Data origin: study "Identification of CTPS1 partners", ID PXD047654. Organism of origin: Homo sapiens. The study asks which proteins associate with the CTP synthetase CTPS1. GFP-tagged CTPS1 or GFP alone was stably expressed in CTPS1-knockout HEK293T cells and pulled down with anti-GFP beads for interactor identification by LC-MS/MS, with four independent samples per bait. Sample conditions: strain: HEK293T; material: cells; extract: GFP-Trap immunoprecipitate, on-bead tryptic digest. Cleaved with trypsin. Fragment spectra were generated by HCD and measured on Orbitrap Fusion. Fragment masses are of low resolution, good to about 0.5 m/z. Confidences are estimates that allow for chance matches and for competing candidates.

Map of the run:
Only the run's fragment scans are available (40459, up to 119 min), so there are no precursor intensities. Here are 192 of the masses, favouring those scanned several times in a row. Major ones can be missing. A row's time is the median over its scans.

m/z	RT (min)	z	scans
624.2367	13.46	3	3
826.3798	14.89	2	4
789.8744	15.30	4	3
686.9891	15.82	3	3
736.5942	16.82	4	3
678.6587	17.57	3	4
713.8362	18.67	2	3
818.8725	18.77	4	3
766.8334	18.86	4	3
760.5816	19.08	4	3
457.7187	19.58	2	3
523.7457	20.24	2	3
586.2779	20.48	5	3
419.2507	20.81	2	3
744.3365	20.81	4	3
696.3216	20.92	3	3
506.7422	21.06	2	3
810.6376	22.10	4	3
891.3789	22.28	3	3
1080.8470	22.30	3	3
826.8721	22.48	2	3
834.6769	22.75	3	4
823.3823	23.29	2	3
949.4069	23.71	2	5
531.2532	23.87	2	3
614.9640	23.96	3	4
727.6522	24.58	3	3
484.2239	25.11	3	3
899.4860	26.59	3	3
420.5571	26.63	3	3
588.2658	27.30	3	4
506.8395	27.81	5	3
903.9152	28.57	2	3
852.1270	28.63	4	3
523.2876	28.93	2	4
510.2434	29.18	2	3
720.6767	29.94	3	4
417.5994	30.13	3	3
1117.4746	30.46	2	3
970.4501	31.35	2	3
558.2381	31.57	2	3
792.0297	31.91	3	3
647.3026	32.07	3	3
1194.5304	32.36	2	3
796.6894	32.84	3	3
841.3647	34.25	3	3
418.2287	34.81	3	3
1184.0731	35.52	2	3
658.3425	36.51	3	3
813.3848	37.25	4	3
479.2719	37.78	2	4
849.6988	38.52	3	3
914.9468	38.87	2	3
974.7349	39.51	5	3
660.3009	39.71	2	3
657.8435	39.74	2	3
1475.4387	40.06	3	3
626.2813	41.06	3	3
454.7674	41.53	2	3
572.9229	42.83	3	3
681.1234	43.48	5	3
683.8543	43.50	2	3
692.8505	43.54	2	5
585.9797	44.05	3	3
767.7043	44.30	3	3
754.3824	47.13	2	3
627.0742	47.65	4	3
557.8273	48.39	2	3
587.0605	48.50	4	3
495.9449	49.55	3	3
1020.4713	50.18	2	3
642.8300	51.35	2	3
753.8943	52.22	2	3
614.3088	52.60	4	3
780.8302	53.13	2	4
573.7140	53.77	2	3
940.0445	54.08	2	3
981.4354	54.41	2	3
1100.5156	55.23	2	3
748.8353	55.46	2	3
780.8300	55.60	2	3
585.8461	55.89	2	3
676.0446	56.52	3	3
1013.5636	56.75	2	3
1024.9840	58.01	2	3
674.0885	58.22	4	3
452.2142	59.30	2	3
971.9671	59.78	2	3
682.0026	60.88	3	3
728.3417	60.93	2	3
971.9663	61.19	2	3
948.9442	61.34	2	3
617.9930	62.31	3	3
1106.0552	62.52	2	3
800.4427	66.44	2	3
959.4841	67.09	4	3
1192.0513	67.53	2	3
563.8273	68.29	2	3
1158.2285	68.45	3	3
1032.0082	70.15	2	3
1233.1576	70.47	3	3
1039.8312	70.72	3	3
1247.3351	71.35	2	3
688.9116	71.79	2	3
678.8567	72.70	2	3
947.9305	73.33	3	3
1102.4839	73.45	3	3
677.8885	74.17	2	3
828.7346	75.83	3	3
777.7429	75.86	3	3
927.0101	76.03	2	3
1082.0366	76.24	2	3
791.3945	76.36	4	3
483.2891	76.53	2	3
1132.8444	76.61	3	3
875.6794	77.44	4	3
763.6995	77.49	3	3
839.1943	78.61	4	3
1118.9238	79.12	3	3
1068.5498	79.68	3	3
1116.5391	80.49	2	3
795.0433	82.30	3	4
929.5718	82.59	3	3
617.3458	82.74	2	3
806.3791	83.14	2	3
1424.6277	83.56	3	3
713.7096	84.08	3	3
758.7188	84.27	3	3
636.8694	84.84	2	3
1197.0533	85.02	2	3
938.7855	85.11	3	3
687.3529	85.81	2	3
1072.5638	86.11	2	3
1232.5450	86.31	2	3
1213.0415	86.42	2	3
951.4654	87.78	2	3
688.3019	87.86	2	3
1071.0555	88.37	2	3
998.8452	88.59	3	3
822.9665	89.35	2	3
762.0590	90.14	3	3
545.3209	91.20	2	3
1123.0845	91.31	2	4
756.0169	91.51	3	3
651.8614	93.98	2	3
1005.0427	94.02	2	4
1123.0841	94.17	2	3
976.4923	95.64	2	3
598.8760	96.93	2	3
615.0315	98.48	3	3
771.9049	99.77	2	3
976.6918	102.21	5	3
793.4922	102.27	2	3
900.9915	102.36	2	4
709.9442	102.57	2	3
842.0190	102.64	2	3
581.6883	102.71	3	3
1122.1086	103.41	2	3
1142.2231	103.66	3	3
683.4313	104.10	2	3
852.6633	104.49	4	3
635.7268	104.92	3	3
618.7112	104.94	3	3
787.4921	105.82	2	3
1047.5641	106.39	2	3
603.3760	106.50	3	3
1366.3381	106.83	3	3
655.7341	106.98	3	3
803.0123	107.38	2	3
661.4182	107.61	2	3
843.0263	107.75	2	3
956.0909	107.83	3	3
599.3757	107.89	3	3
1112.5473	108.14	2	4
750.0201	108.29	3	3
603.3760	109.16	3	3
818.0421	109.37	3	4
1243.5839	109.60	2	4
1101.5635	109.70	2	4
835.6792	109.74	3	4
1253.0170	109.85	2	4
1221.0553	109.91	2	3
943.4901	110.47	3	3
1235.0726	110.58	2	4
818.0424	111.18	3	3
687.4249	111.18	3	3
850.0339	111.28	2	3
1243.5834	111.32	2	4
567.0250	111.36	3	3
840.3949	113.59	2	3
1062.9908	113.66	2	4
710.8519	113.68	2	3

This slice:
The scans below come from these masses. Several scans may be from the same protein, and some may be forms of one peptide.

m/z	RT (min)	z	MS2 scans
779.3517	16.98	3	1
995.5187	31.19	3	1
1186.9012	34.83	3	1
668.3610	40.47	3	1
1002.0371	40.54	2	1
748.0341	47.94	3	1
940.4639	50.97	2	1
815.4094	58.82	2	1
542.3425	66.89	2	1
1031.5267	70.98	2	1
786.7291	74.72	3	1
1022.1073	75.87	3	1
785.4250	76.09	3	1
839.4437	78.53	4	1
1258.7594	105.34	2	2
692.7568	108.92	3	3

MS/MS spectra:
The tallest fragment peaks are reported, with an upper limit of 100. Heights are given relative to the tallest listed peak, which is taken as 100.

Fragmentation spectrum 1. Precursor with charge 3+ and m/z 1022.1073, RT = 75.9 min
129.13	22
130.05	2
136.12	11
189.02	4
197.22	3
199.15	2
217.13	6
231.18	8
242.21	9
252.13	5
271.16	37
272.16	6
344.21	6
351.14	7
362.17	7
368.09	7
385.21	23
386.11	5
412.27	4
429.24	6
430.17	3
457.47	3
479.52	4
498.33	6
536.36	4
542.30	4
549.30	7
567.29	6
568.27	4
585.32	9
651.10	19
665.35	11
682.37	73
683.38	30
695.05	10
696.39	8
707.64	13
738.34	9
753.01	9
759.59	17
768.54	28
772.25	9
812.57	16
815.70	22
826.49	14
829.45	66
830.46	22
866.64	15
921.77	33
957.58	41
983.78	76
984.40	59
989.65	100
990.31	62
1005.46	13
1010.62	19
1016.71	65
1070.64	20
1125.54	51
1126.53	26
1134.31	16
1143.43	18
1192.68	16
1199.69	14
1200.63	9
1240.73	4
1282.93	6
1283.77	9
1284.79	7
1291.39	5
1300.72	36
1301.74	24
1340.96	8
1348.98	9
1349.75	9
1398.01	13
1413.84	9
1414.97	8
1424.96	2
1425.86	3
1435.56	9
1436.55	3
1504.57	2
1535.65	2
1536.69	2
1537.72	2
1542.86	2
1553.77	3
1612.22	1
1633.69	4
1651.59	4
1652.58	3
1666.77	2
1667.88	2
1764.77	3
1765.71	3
ID: DTYSDRSGSSS[+79.9663]PDSEITELKFPSINHD 0.55; alternatively DTYSDRS[+79.9663]GSSSPDSEITELKFPSINHD 0.15; alternatively DTYSDRSGSS[+79.9663]SPDSEITELKFPSINHD 0.15; alternatively DTYSDRSGS[+79.9663]SSPDSEITELKFPSINHD 0.10
Interpreted peaks under the best match:
  136.12 Imm-Y
  199.15 b2-H2O
  217.13 b2
  271.16 y2
  362.17 b3-H2O
  368.09 y3-NH3
  385.21 y3
  386.11 y3+i
  479.52 y8^2
  498.33 y4
  567.29 y5-H2O
  585.32 y5
  651.10 y11^2
  665.35 y6-NH3
  682.37 y6
  683.38 y6+i
  707.64 y12^2
  738.34 b6
  753.01 b14-H2O^2
  772.25 y13^2
  815.70 y14^2
  826.49 b15^2
  829.45 y7
  830.46 y7+i
  921.77 y16^2
  957.58 y8
  983.78 y26^3
  989.65 precursor-H3PO4^3
  1070.64 y9
  1125.54 b11-H3PO4
  1126.53 b11-H3PO4+i
  1143.43 b21-H3PO4^2
  1199.69 y10
  1200.63 y10+i
  1240.73 b22^2
  1283.77 y11-NH3 or b23^2
  1300.72 y11
  1301.74 y11+i
  1348.98 b25-H3PO4^2
  1398.01 b25^2
  1413.84 y12
  1414.97 y12+i
  1424.96 y25^2
  1435.56 b13
  1436.55 b13+i
  1504.57 b14-H2O
  1542.86 y13
  1553.77 b15-H3PO4
  1633.69 b15-H2O
  1651.59 b15
  1652.58 b15+i
  1666.77 b16-H3PO4
  1667.88 b16-H3PO4+i
  1764.77 b16
  1765.71 b16+i

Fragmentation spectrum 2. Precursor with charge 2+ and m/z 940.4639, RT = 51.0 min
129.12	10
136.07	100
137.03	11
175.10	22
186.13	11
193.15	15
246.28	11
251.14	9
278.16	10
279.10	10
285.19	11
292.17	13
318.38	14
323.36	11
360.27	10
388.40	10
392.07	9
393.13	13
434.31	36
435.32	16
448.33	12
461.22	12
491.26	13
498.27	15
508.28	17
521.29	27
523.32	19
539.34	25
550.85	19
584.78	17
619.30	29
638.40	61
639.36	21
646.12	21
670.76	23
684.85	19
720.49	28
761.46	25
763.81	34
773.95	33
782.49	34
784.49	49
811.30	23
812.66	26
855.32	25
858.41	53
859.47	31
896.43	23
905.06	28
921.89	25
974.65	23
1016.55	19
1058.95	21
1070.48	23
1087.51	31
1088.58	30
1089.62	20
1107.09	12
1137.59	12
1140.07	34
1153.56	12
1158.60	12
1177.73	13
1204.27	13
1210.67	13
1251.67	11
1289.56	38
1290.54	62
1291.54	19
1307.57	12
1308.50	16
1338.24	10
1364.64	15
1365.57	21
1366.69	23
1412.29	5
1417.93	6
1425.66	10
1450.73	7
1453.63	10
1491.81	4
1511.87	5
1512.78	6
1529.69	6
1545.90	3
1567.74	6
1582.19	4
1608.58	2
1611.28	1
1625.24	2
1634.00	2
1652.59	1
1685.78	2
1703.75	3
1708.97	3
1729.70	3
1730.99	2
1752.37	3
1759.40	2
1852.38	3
ID: unidentified

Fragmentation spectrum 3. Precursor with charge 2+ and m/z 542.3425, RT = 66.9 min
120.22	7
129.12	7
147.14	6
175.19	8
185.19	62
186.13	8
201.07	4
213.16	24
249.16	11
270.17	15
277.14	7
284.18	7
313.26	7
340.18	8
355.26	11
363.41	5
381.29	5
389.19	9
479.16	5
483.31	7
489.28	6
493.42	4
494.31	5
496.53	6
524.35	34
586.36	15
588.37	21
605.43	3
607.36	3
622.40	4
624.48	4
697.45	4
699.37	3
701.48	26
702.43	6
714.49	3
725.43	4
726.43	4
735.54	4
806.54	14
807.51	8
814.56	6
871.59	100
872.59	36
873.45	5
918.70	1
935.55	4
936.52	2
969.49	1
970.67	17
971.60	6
ID: IVGLLAQLEK 0.99
Interpreted peaks:
  129.12 y1-H2O
  147.14 y1
  185.19 a2
  213.16 b2
  270.17 b3
  355.26 a4
  389.19 y3
  496.53 b5
  588.37 y5
  701.48 y6
  702.43 y6+i
  814.56 y7
  871.59 y8
  872.59 y8+i
  970.67 y9
  971.60 y9+i

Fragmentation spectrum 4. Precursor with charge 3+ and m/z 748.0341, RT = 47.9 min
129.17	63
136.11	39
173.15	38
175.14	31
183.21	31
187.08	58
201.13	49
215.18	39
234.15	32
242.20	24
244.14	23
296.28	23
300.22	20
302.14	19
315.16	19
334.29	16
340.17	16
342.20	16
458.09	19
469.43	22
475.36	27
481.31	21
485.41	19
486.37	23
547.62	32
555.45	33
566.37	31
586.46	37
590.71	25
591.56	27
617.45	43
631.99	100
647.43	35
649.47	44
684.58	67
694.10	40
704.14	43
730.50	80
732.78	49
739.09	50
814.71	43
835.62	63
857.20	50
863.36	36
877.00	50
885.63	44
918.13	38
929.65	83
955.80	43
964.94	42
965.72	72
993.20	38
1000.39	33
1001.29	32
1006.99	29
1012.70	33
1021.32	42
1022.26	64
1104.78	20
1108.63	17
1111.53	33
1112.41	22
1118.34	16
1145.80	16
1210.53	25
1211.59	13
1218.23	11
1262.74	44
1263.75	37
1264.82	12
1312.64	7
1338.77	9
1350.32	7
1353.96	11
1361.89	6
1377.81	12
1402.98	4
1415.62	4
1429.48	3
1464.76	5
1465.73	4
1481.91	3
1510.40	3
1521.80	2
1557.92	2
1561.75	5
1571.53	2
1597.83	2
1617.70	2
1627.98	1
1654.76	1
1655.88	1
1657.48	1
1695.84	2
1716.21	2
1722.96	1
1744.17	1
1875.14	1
ID: VTIADDYSDPFDAKNDLKSK 0.99
Interpreted peaks:
  129.17 y1-H2O
  136.11 Imm-Y
  173.15 a2
  201.13 b2
  234.15 y2
  475.36 y4
  631.99 y11^2
  704.14 y6
  732.78 y13^2
  814.71 y14^2
  929.65 y16^2
  964.94 y17^2
  1021.32 y18^2
  1262.74 y11
  1263.75 y11+i
  1377.81 y12
  1464.76 y13
  1465.73 y13+i
  1627.98 y14

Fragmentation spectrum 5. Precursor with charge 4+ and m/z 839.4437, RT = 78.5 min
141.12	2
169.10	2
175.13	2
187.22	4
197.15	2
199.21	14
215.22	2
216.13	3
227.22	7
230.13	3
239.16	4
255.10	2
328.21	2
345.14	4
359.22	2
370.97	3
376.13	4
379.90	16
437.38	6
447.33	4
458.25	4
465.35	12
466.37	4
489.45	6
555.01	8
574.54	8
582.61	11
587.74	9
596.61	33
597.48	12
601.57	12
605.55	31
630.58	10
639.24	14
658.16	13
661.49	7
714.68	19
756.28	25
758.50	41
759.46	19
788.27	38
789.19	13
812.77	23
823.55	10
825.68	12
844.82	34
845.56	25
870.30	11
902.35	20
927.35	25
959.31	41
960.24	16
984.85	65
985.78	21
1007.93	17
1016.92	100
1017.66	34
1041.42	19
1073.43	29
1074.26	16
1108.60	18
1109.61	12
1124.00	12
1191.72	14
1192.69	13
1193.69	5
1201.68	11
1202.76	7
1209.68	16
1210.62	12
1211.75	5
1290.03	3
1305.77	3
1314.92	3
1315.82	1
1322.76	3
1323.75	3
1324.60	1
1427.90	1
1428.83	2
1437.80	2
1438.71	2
ID: no peptide assigned

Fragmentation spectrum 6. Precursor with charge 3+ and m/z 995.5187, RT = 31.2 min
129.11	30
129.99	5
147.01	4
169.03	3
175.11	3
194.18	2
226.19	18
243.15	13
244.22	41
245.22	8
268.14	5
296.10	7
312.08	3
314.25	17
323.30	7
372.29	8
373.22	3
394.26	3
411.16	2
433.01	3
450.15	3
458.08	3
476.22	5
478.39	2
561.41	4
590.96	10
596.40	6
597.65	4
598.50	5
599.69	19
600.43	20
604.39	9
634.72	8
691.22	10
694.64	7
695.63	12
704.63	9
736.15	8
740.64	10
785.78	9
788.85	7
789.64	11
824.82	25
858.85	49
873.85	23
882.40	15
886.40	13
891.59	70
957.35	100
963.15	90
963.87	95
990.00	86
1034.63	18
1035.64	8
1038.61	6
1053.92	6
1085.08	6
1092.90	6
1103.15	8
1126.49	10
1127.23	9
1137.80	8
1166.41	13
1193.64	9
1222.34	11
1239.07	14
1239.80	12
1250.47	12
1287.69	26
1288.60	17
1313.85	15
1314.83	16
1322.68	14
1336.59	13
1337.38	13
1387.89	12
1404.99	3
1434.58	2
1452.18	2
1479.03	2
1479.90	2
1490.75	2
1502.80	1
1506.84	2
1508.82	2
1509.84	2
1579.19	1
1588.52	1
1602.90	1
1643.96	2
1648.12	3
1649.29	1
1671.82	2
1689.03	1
ID: QNAPPKGTDTQTPAVLS[+79.9663]PSKTQATLKPK 0.90
Interpreted peaks:
  129.11 y1-H2O
  147.01 y1
  226.19 y2-H2O or b2-NH3
  243.15 b2
  244.22 y2
  296.10 b3-H2O
  314.25 b3
  372.29 y3
  373.22 y3+i
  394.26 b4-NH3
  411.16 b4
  634.72 y12-H3PO4^2
  691.22 y13-H3PO4^2
  695.63 b14-H2O^2
  704.63 b14^2
  740.64 y14-H3PO4^2
  789.64 y14^2
  824.82 y16-H3PO4^2 or y15^2
  858.85 y24^3 or y25-H3PO4^3
  873.85 y16^2
  886.40 y8
  891.59 y25^3 or b9-H2O
  963.15 precursor-H3PO4^3
  1038.61 y19^2
  1126.49 y22-H3PO4^2
  1137.80 y21-H2O^2
  1166.41 y22-H2O^2
  1239.07 y23^2 or y24-H3PO4^2
  1250.47 b24^2
  1287.69 y24^2
  1322.68 y26-H3PO4^2 or b26-H3PO4^2
  1336.59 b13 or y25^2
  1479.03 y13
  1506.84 b15
  1648.12 y16-H3PO4
  1649.29 y16-H3PO4+i
  1689.03 b17-H3PO4

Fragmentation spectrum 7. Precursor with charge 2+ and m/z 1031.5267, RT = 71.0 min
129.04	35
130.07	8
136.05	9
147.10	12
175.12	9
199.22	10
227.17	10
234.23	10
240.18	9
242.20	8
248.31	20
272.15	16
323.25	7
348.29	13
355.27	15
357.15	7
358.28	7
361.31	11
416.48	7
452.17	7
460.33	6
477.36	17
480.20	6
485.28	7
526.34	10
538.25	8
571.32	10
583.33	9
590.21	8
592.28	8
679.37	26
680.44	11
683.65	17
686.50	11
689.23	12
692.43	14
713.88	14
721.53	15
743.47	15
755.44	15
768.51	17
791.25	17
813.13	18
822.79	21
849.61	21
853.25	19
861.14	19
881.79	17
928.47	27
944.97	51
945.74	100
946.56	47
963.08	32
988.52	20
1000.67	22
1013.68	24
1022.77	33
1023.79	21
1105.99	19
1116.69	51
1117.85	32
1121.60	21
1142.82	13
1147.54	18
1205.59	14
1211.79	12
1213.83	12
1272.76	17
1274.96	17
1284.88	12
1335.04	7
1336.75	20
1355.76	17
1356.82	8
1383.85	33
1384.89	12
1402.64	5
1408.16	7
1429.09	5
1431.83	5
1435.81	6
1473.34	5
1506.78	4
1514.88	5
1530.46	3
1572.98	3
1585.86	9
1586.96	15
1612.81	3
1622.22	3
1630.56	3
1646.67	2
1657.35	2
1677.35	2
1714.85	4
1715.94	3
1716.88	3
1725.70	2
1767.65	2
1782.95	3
ID: GAETELVRFLPAVSDENSK 0.99
Interpreted peaks:
  129.04 b2
  147.10 y1
  234.23 y2
  240.18 b3-H2O
  348.29 y3
  477.36 y4
  583.33 b6-H2O
  592.28 y5
  679.37 y6
  680.44 y6+i
  692.43 b13^2
  849.61 y8
  928.47 y9-H2O
  946.56 y9
  1022.77 precursor-H2O^2
  1116.69 b10
  1117.85 b10+i
  1213.83 b11
  1284.88 b12
  1383.85 b13
  1384.89 b13+i
  1585.86 b15
  1714.85 b16
  1715.94 b16+i

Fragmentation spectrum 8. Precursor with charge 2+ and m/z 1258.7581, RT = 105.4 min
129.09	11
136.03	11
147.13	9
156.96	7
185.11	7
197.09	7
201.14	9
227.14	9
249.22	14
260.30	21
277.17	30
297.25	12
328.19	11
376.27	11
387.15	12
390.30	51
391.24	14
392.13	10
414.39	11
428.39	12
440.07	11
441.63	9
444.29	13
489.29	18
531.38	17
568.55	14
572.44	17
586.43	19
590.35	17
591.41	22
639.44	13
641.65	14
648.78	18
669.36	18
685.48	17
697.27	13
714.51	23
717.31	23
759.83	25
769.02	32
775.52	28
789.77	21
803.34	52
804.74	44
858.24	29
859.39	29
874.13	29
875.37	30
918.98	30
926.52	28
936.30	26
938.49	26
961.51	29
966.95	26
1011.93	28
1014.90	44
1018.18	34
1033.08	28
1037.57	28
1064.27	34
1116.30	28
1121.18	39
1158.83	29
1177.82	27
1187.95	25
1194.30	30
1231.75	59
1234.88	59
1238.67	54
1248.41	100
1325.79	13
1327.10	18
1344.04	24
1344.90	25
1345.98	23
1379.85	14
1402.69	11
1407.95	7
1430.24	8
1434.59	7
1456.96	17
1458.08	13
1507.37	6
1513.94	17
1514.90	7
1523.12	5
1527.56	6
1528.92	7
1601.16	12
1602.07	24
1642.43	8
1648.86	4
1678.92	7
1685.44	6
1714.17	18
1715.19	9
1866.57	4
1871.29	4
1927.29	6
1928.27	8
ID: YILVTGGVISGIGKGIIASSVGTILK 0.99
Interpreted peaks:
  129.09 y1-H2O
  147.13 y1
  249.22 a2
  260.30 y2
  277.17 b2
  390.30 b3
  391.24 b3+i
  489.29 b4
  531.38 y5
  572.44 b5-H2O
  590.35 b5
  717.31 y7
  775.52 a8
  803.34 b8
  804.74 y8
  875.37 y9
  1014.90 y22^2
  1064.27 y23^2
  1121.18 y24^2
  1158.83 y12
  1325.79 y14-H2O
  1344.04 y14
  1344.90 y14+i
  1456.96 y15
  1458.08 y15+i
  1513.94 y16
  1514.90 y16+i
  1528.92 b16
  1601.16 y17
  1714.17 y18
  1715.19 y18+i
  1927.29 y21
  1928.27 y21+i

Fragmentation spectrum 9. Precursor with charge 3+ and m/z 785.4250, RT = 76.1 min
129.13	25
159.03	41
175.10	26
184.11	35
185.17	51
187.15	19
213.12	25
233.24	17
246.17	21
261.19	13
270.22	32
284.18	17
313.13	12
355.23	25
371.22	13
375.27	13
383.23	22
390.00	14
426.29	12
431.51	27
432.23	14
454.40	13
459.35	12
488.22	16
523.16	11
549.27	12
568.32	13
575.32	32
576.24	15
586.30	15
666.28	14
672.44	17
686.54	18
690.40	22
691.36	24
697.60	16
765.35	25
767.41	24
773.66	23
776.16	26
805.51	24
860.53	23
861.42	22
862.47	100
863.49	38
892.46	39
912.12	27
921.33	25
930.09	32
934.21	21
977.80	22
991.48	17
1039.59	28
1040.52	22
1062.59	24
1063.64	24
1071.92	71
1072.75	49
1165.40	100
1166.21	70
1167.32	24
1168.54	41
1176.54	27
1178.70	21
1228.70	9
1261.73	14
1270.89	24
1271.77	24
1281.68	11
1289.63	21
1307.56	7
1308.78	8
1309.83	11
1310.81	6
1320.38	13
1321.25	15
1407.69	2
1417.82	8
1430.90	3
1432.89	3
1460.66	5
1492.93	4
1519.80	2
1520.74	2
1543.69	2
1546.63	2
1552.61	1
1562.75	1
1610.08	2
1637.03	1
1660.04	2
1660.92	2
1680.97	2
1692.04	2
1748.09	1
Relative to scan 3, the neutral mass is about 1270.58 Da heavier. Shared peaks include scan 3's b2 and b3. Moved by the same mass: that scan's y1 to 1417.82 (y13 here).
ID: IVGLLAQLEKINAEPSESDTAR 0.99
Interpreted peaks:
  175.10 y1
  185.17 a2
  213.12 b2
  246.17 y2
  270.22 b3
  383.23 b4 or y7^2
  549.27 y5
  765.35 y7
  862.47 y8
  863.49 y8+i
  930.09 y17^2
  991.48 y9
  1062.59 y10 or y20-H2O^2
  1071.92 y20^2
  1176.54 y11
  1178.70 b11
  1289.63 y12
  1417.82 y13
  1492.93 b14

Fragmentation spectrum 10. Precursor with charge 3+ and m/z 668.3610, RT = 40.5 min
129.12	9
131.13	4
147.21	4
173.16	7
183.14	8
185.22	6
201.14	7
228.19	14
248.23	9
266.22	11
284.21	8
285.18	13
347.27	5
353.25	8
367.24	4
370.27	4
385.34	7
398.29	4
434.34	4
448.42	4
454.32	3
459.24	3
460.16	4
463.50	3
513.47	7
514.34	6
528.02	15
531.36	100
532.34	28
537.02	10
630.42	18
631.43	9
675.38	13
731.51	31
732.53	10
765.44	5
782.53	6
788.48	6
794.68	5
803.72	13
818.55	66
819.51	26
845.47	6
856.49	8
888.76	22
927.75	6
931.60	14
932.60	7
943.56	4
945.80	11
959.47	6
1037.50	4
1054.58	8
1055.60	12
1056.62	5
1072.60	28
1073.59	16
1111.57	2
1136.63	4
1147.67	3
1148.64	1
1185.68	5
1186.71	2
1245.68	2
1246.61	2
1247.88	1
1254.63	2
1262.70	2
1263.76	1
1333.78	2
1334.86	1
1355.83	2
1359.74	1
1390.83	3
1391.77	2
ID: LNGISKGADSELSTVPSVTK 0.99
Interpreted peaks:
  129.12 y1-H2O
  147.21 y1
  228.19 b2
  248.23 y2
  266.22 y5^2
  285.18 b3
  347.27 y3
  370.27 a4
  398.29 b4
  434.34 y4
  528.02 b11-H2O^2
  531.36 y5
  532.34 y5+i
  537.02 b11^2
  630.42 y6
  631.43 y6+i
  731.51 y7
  732.53 y7+i
  803.72 y16^2
  818.55 y8
  819.51 y8+i
  856.49 b9
  888.76 y18^2
  931.60 y9
  932.60 y9+i
  943.56 b10
  945.80 y19^2
  1054.58 b11-H2O
  1055.60 b11-NH3
  1056.62 b11-NH3+i
  1072.60 b11
  1073.59 b11+i
  1147.67 y11
  1148.64 y11+i
  1185.68 b12
  1186.71 b12+i
  1245.68 y12-NH3
  1246.61 y12-NH3+i
  1262.70 y12
  1263.76 y12+i
  1333.78 y13
  1334.86 y13+i
  1390.83 y14
  1391.77 y14+i

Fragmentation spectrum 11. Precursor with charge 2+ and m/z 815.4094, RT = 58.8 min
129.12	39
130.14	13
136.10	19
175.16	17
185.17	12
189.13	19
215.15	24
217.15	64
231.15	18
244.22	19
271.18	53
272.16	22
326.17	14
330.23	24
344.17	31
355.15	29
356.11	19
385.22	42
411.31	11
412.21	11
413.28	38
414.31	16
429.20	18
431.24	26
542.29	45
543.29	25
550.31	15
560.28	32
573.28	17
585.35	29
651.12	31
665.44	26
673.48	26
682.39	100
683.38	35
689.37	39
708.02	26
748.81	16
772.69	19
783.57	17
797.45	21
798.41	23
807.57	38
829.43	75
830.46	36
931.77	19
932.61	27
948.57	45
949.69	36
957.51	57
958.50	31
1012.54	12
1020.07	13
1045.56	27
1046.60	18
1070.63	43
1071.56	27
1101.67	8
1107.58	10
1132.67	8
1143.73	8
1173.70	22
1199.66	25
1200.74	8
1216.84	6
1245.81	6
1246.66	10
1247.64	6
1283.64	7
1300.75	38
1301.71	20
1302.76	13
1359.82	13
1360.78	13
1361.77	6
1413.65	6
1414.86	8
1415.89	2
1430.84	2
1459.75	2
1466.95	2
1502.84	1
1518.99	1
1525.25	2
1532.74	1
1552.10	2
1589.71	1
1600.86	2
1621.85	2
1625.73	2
ID: SEITELKFPSINHD 0.99
Interpreted peaks:
  189.13 a2
  217.15 b2
  271.18 y2
  330.23 b3
  385.22 y3
  413.28 b4-H2O
  431.24 b4
  542.29 b5-H2O
  560.28 b5
  585.35 y5
  651.12 y11^2
  665.44 y6-NH3
  673.48 b6
  682.39 y6
  683.38 y6+i
  783.57 b7-H2O
  829.43 y7
  830.46 y7+i
  948.57 b8
  957.51 y8
  958.50 y8+i
  1045.56 b9
  1046.60 b9+i
  1070.63 y9
  1071.56 y9+i
  1132.67 b10
  1199.66 y10
  1200.74 y10+i
  1245.81 b11
  1283.64 y11-NH3
  1300.75 y11
  1301.71 y11+i
  1359.82 b12
  1360.78 b12+i

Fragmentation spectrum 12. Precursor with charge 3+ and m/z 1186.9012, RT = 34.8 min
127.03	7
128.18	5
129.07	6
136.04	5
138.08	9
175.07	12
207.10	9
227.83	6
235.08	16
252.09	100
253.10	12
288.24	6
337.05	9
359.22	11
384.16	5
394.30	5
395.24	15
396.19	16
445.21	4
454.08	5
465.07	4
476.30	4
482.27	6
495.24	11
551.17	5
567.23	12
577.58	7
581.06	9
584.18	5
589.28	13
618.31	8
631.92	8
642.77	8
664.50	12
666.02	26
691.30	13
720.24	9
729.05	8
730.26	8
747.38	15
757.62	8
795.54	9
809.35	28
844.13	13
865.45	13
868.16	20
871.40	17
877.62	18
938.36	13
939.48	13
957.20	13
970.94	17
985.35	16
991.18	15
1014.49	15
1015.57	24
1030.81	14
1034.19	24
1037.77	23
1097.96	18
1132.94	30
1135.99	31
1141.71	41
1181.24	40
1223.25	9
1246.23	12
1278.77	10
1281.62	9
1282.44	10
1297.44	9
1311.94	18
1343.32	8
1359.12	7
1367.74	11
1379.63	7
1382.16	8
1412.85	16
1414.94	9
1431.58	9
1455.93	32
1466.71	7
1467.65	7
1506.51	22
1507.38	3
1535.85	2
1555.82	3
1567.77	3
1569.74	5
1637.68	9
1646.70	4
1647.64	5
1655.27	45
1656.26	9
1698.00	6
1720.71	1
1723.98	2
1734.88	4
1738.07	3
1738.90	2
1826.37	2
ID: HNPTVTGHQEQTYLQKETSTLQVEQNGDYGR 0.99
Interpreted peaks:
  136.04 Imm-Y
  175.07 y1
  235.08 b2-NH3
  252.09 b2
  395.24 y3
  551.17 b10^2
  567.23 y5
  666.02 b12^2
  747.38 b13^2
  809.35 y7
  868.16 b15^2
  938.36 y8
  1181.24 precursor-H2O^3
  1278.77 y11
  1379.63 y12
  1466.71 y13
  1467.65 y13+i
  1567.77 y14
  1655.27 b29-H2O^2
  1734.88 b15

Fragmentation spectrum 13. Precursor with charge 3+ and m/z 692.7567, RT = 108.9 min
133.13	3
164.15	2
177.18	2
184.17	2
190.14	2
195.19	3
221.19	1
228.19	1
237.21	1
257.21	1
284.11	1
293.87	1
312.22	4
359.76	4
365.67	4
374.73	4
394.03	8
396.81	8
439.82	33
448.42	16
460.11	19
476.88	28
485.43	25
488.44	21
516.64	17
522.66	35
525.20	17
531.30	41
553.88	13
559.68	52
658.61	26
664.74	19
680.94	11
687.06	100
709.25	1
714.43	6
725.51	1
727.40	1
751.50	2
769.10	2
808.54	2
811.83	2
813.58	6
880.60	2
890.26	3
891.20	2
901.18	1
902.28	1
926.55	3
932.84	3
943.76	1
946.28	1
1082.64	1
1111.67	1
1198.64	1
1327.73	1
ID: unassigned

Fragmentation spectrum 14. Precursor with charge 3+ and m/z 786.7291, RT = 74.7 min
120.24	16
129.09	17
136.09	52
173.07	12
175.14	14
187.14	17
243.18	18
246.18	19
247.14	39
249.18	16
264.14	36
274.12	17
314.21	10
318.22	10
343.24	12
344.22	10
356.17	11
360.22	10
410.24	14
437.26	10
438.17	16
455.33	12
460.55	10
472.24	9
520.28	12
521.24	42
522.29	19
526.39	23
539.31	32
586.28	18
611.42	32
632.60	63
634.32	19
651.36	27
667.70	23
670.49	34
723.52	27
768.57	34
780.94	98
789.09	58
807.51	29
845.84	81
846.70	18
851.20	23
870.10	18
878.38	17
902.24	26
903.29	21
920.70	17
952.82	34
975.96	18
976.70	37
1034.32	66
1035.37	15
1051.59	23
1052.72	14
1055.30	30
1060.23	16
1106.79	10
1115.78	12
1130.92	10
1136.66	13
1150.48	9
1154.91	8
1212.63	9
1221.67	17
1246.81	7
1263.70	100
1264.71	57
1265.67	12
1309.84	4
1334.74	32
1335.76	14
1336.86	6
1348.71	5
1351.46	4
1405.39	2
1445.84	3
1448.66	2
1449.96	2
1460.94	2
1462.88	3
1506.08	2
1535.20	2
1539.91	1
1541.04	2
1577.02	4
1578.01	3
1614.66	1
ID: QYYTLLNQAPDMLHRFYGK 0.99
Interpreted peaks:
  120.24 Imm-F
  129.09 y1-H2O
  136.09 Imm-Y
  187.14 y2-NH3
  264.14 a2
  274.12 b2-H2O
  437.26 b3-H2O
  438.17 b3-NH3
  455.33 b3
  526.39 y8^2 or y13^3
  539.31 b9-H2O^2 or b4-NH3
  632.60 y10^2
  651.36 b5-H2O
  667.70 y11^2
  670.49 y5
  780.94 precursor-H2O^3
  789.09 y13^2
  807.51 y6
  845.84 y14^2
  902.24 y15^2
  920.70 y7
  952.82 y16^2
  1034.32 y17^2
  1051.59 y8
  1052.72 y8+i
  1106.79 b18^2 or y18-H2O^2
  1115.78 y18^2
  1263.70 y10
  1264.71 y10+i
  1334.74 y11
  1335.76 y11+i
  1445.84 y12-NH3
  1462.88 y12
  1577.02 y13
  1578.01 y13+i

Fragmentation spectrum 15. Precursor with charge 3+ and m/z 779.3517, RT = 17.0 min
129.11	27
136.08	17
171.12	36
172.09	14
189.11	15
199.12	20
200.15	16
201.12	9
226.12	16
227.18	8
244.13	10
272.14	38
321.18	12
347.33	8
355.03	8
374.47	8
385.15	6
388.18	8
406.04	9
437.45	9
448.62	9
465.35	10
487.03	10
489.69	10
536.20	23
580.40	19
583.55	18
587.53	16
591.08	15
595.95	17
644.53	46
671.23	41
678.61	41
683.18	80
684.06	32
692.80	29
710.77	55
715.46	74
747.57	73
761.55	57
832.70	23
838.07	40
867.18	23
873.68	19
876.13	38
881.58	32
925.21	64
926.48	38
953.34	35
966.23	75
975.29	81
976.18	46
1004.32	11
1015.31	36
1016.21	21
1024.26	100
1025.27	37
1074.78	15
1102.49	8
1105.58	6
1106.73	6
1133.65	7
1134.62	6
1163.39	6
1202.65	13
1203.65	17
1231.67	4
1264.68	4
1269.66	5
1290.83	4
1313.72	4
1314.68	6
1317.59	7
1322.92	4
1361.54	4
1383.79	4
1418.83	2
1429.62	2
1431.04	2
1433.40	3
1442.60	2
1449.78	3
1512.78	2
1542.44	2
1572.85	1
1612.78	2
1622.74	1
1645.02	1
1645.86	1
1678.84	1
ID: STTPTSSPFRATSTS[+79.9663]PNSQSSK 0.85; alternatively STTPTSSPFRATS[+79.9663]TSPNSQSSK 0.10; alternatively STTPTSSPFRATST[+79.9663]SPNSQSSK 0.05
Interpreted peaks under the best match:
  129.11 y1-H2O
  171.12 b2-H2O
  189.11 b2
  272.14 b3-H2O
  321.18 y3
  374.47 y7^2
  536.20 y5
  683.18 y19^3
  747.57 y7
  832.70 y16-H3PO4^2
  838.07 y15^2
  876.13 y17-H3PO4^2
  881.58 y16^2
  925.21 y17^2
  926.48 y18-H3PO4^2
  975.29 y18^2 or y19-H3PO4^2
  1004.32 y10-H3PO4
  1015.31 y9
  1016.21 y9+i
  1024.26 y19^2
  1074.78 y20^2
  1102.49 y10
  1105.58 y11-H3PO4
  1133.65 b11
  1134.62 b11+i
  1203.65 y11

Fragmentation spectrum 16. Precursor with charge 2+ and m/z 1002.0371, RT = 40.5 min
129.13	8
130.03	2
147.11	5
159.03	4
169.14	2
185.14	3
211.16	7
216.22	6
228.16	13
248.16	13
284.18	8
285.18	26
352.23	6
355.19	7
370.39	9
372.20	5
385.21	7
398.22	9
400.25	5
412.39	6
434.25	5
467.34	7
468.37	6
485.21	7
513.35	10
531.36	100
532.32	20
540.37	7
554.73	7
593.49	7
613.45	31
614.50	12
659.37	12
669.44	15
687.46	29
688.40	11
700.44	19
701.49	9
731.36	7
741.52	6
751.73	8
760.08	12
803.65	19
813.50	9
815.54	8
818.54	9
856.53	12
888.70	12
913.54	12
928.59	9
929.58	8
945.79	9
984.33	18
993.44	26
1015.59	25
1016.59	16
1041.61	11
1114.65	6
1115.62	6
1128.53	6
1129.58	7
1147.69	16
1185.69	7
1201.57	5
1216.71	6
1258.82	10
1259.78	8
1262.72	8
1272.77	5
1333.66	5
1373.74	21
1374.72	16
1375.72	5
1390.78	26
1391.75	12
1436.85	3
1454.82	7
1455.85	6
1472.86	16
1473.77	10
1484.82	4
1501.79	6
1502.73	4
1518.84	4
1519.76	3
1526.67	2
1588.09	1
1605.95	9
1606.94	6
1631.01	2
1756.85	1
Same neutral mass as scan 10, at another charge and at about the same time. Shared peaks include that scan's y8, y11, y12, y13, y14, y16^2, y18^2 and y19^2.
ID: LNGISKGADSELSTVPSVTK 0.99
Interpreted peaks:
  129.13 y1-H2O
  147.11 y1
  211.16 b2-NH3
  228.16 b2
  248.16 y2
  285.18 b3
  370.39 a4
  398.22 b4
  434.25 y4
  467.34 b5-H2O
  485.21 b5
  513.35 y5-H2O
  531.36 y5
  532.32 y5+i
  613.45 b6
  614.50 b6+i
  731.36 y7
  741.52 b8
  760.08 y15^2
  803.65 y16^2
  818.54 y8
  856.53 b9
  888.70 y18^2
  913.54 y9-H2O
  945.79 y19^2
  1129.58 y11-H2O
  1147.69 y11
  1185.69 b12
  1262.72 y12
  1272.77 b13
  1333.66 y13
  1373.74 b14
  1374.72 b14+i
  1390.78 y14
  1391.75 y14+i
  1454.82 b15-H2O
  1472.86 b15
  1473.77 b15+i
  1501.79 y15-NH3
  1502.73 y15-NH3+i
  1518.84 y15
  1519.76 y15+i
  1605.95 y16
  1606.94 y16+i

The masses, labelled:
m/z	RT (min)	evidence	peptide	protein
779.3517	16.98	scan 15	STTPTSSPFRATSTS[+79.9663]PNSQSSK (site uncertain)	PRRC2C
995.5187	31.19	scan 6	QNAPPKGTDTQTPAVLS[+79.9663]PSKTQATLKPK	NOP2
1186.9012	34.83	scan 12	HNPTVTGHQEQTYLQKETSTLQVEQNGDYGR	LARP4
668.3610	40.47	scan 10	LNGISKGADSELSTVPSVTK	NOP2
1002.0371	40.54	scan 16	LNGISKGADSELSTVPSVTK	NOP2
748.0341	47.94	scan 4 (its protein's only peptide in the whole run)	VTIADDYSDPFDAKNDLKSK	SHB (rests on one peptide)
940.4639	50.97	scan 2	not assigned	-
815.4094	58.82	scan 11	SEITELKFPSINHD	CTPS1
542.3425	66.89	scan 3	IVGLLAQLEK	AGTPBP1
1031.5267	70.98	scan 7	GAETELVRFLPAVSDENSK	NOP2
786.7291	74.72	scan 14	QYYTLLNQAPDMLHRFYGK	G3BP1
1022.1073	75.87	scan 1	DTYSDRSGSSS[+79.9663]PDSEITELKFPSINHD (site uncertain)	CTPS1
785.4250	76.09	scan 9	IVGLLAQLEKINAEPSESDTAR	AGTPBP1
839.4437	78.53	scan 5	not assigned	-
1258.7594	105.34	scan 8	YILVTGGVISGIGKGIIASSVGTILK	CTPS1
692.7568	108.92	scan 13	not assigned	-

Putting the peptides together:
- Scans 1, 8 and 11: 3 peptides of CTP synthase 1 (CTPS1, P17812). These scans cover residues 3-28 and 565-591 of its 591 residues.
- Scans 3 and 9: 2 peptides of Cytosolic carboxypeptidase 1 (AGTPBP1, Q9UPW5). These scans cover residues 18-39 of its 1226 residues.
- Scans 6, 7, 10 and 16: 3 peptides of 28S rRNA (cytosine(4447)-C(5))-methyltransferase (NOP2, P46087). These scans cover residues 23-41, 650-669 and 716-743 of its 812 residues.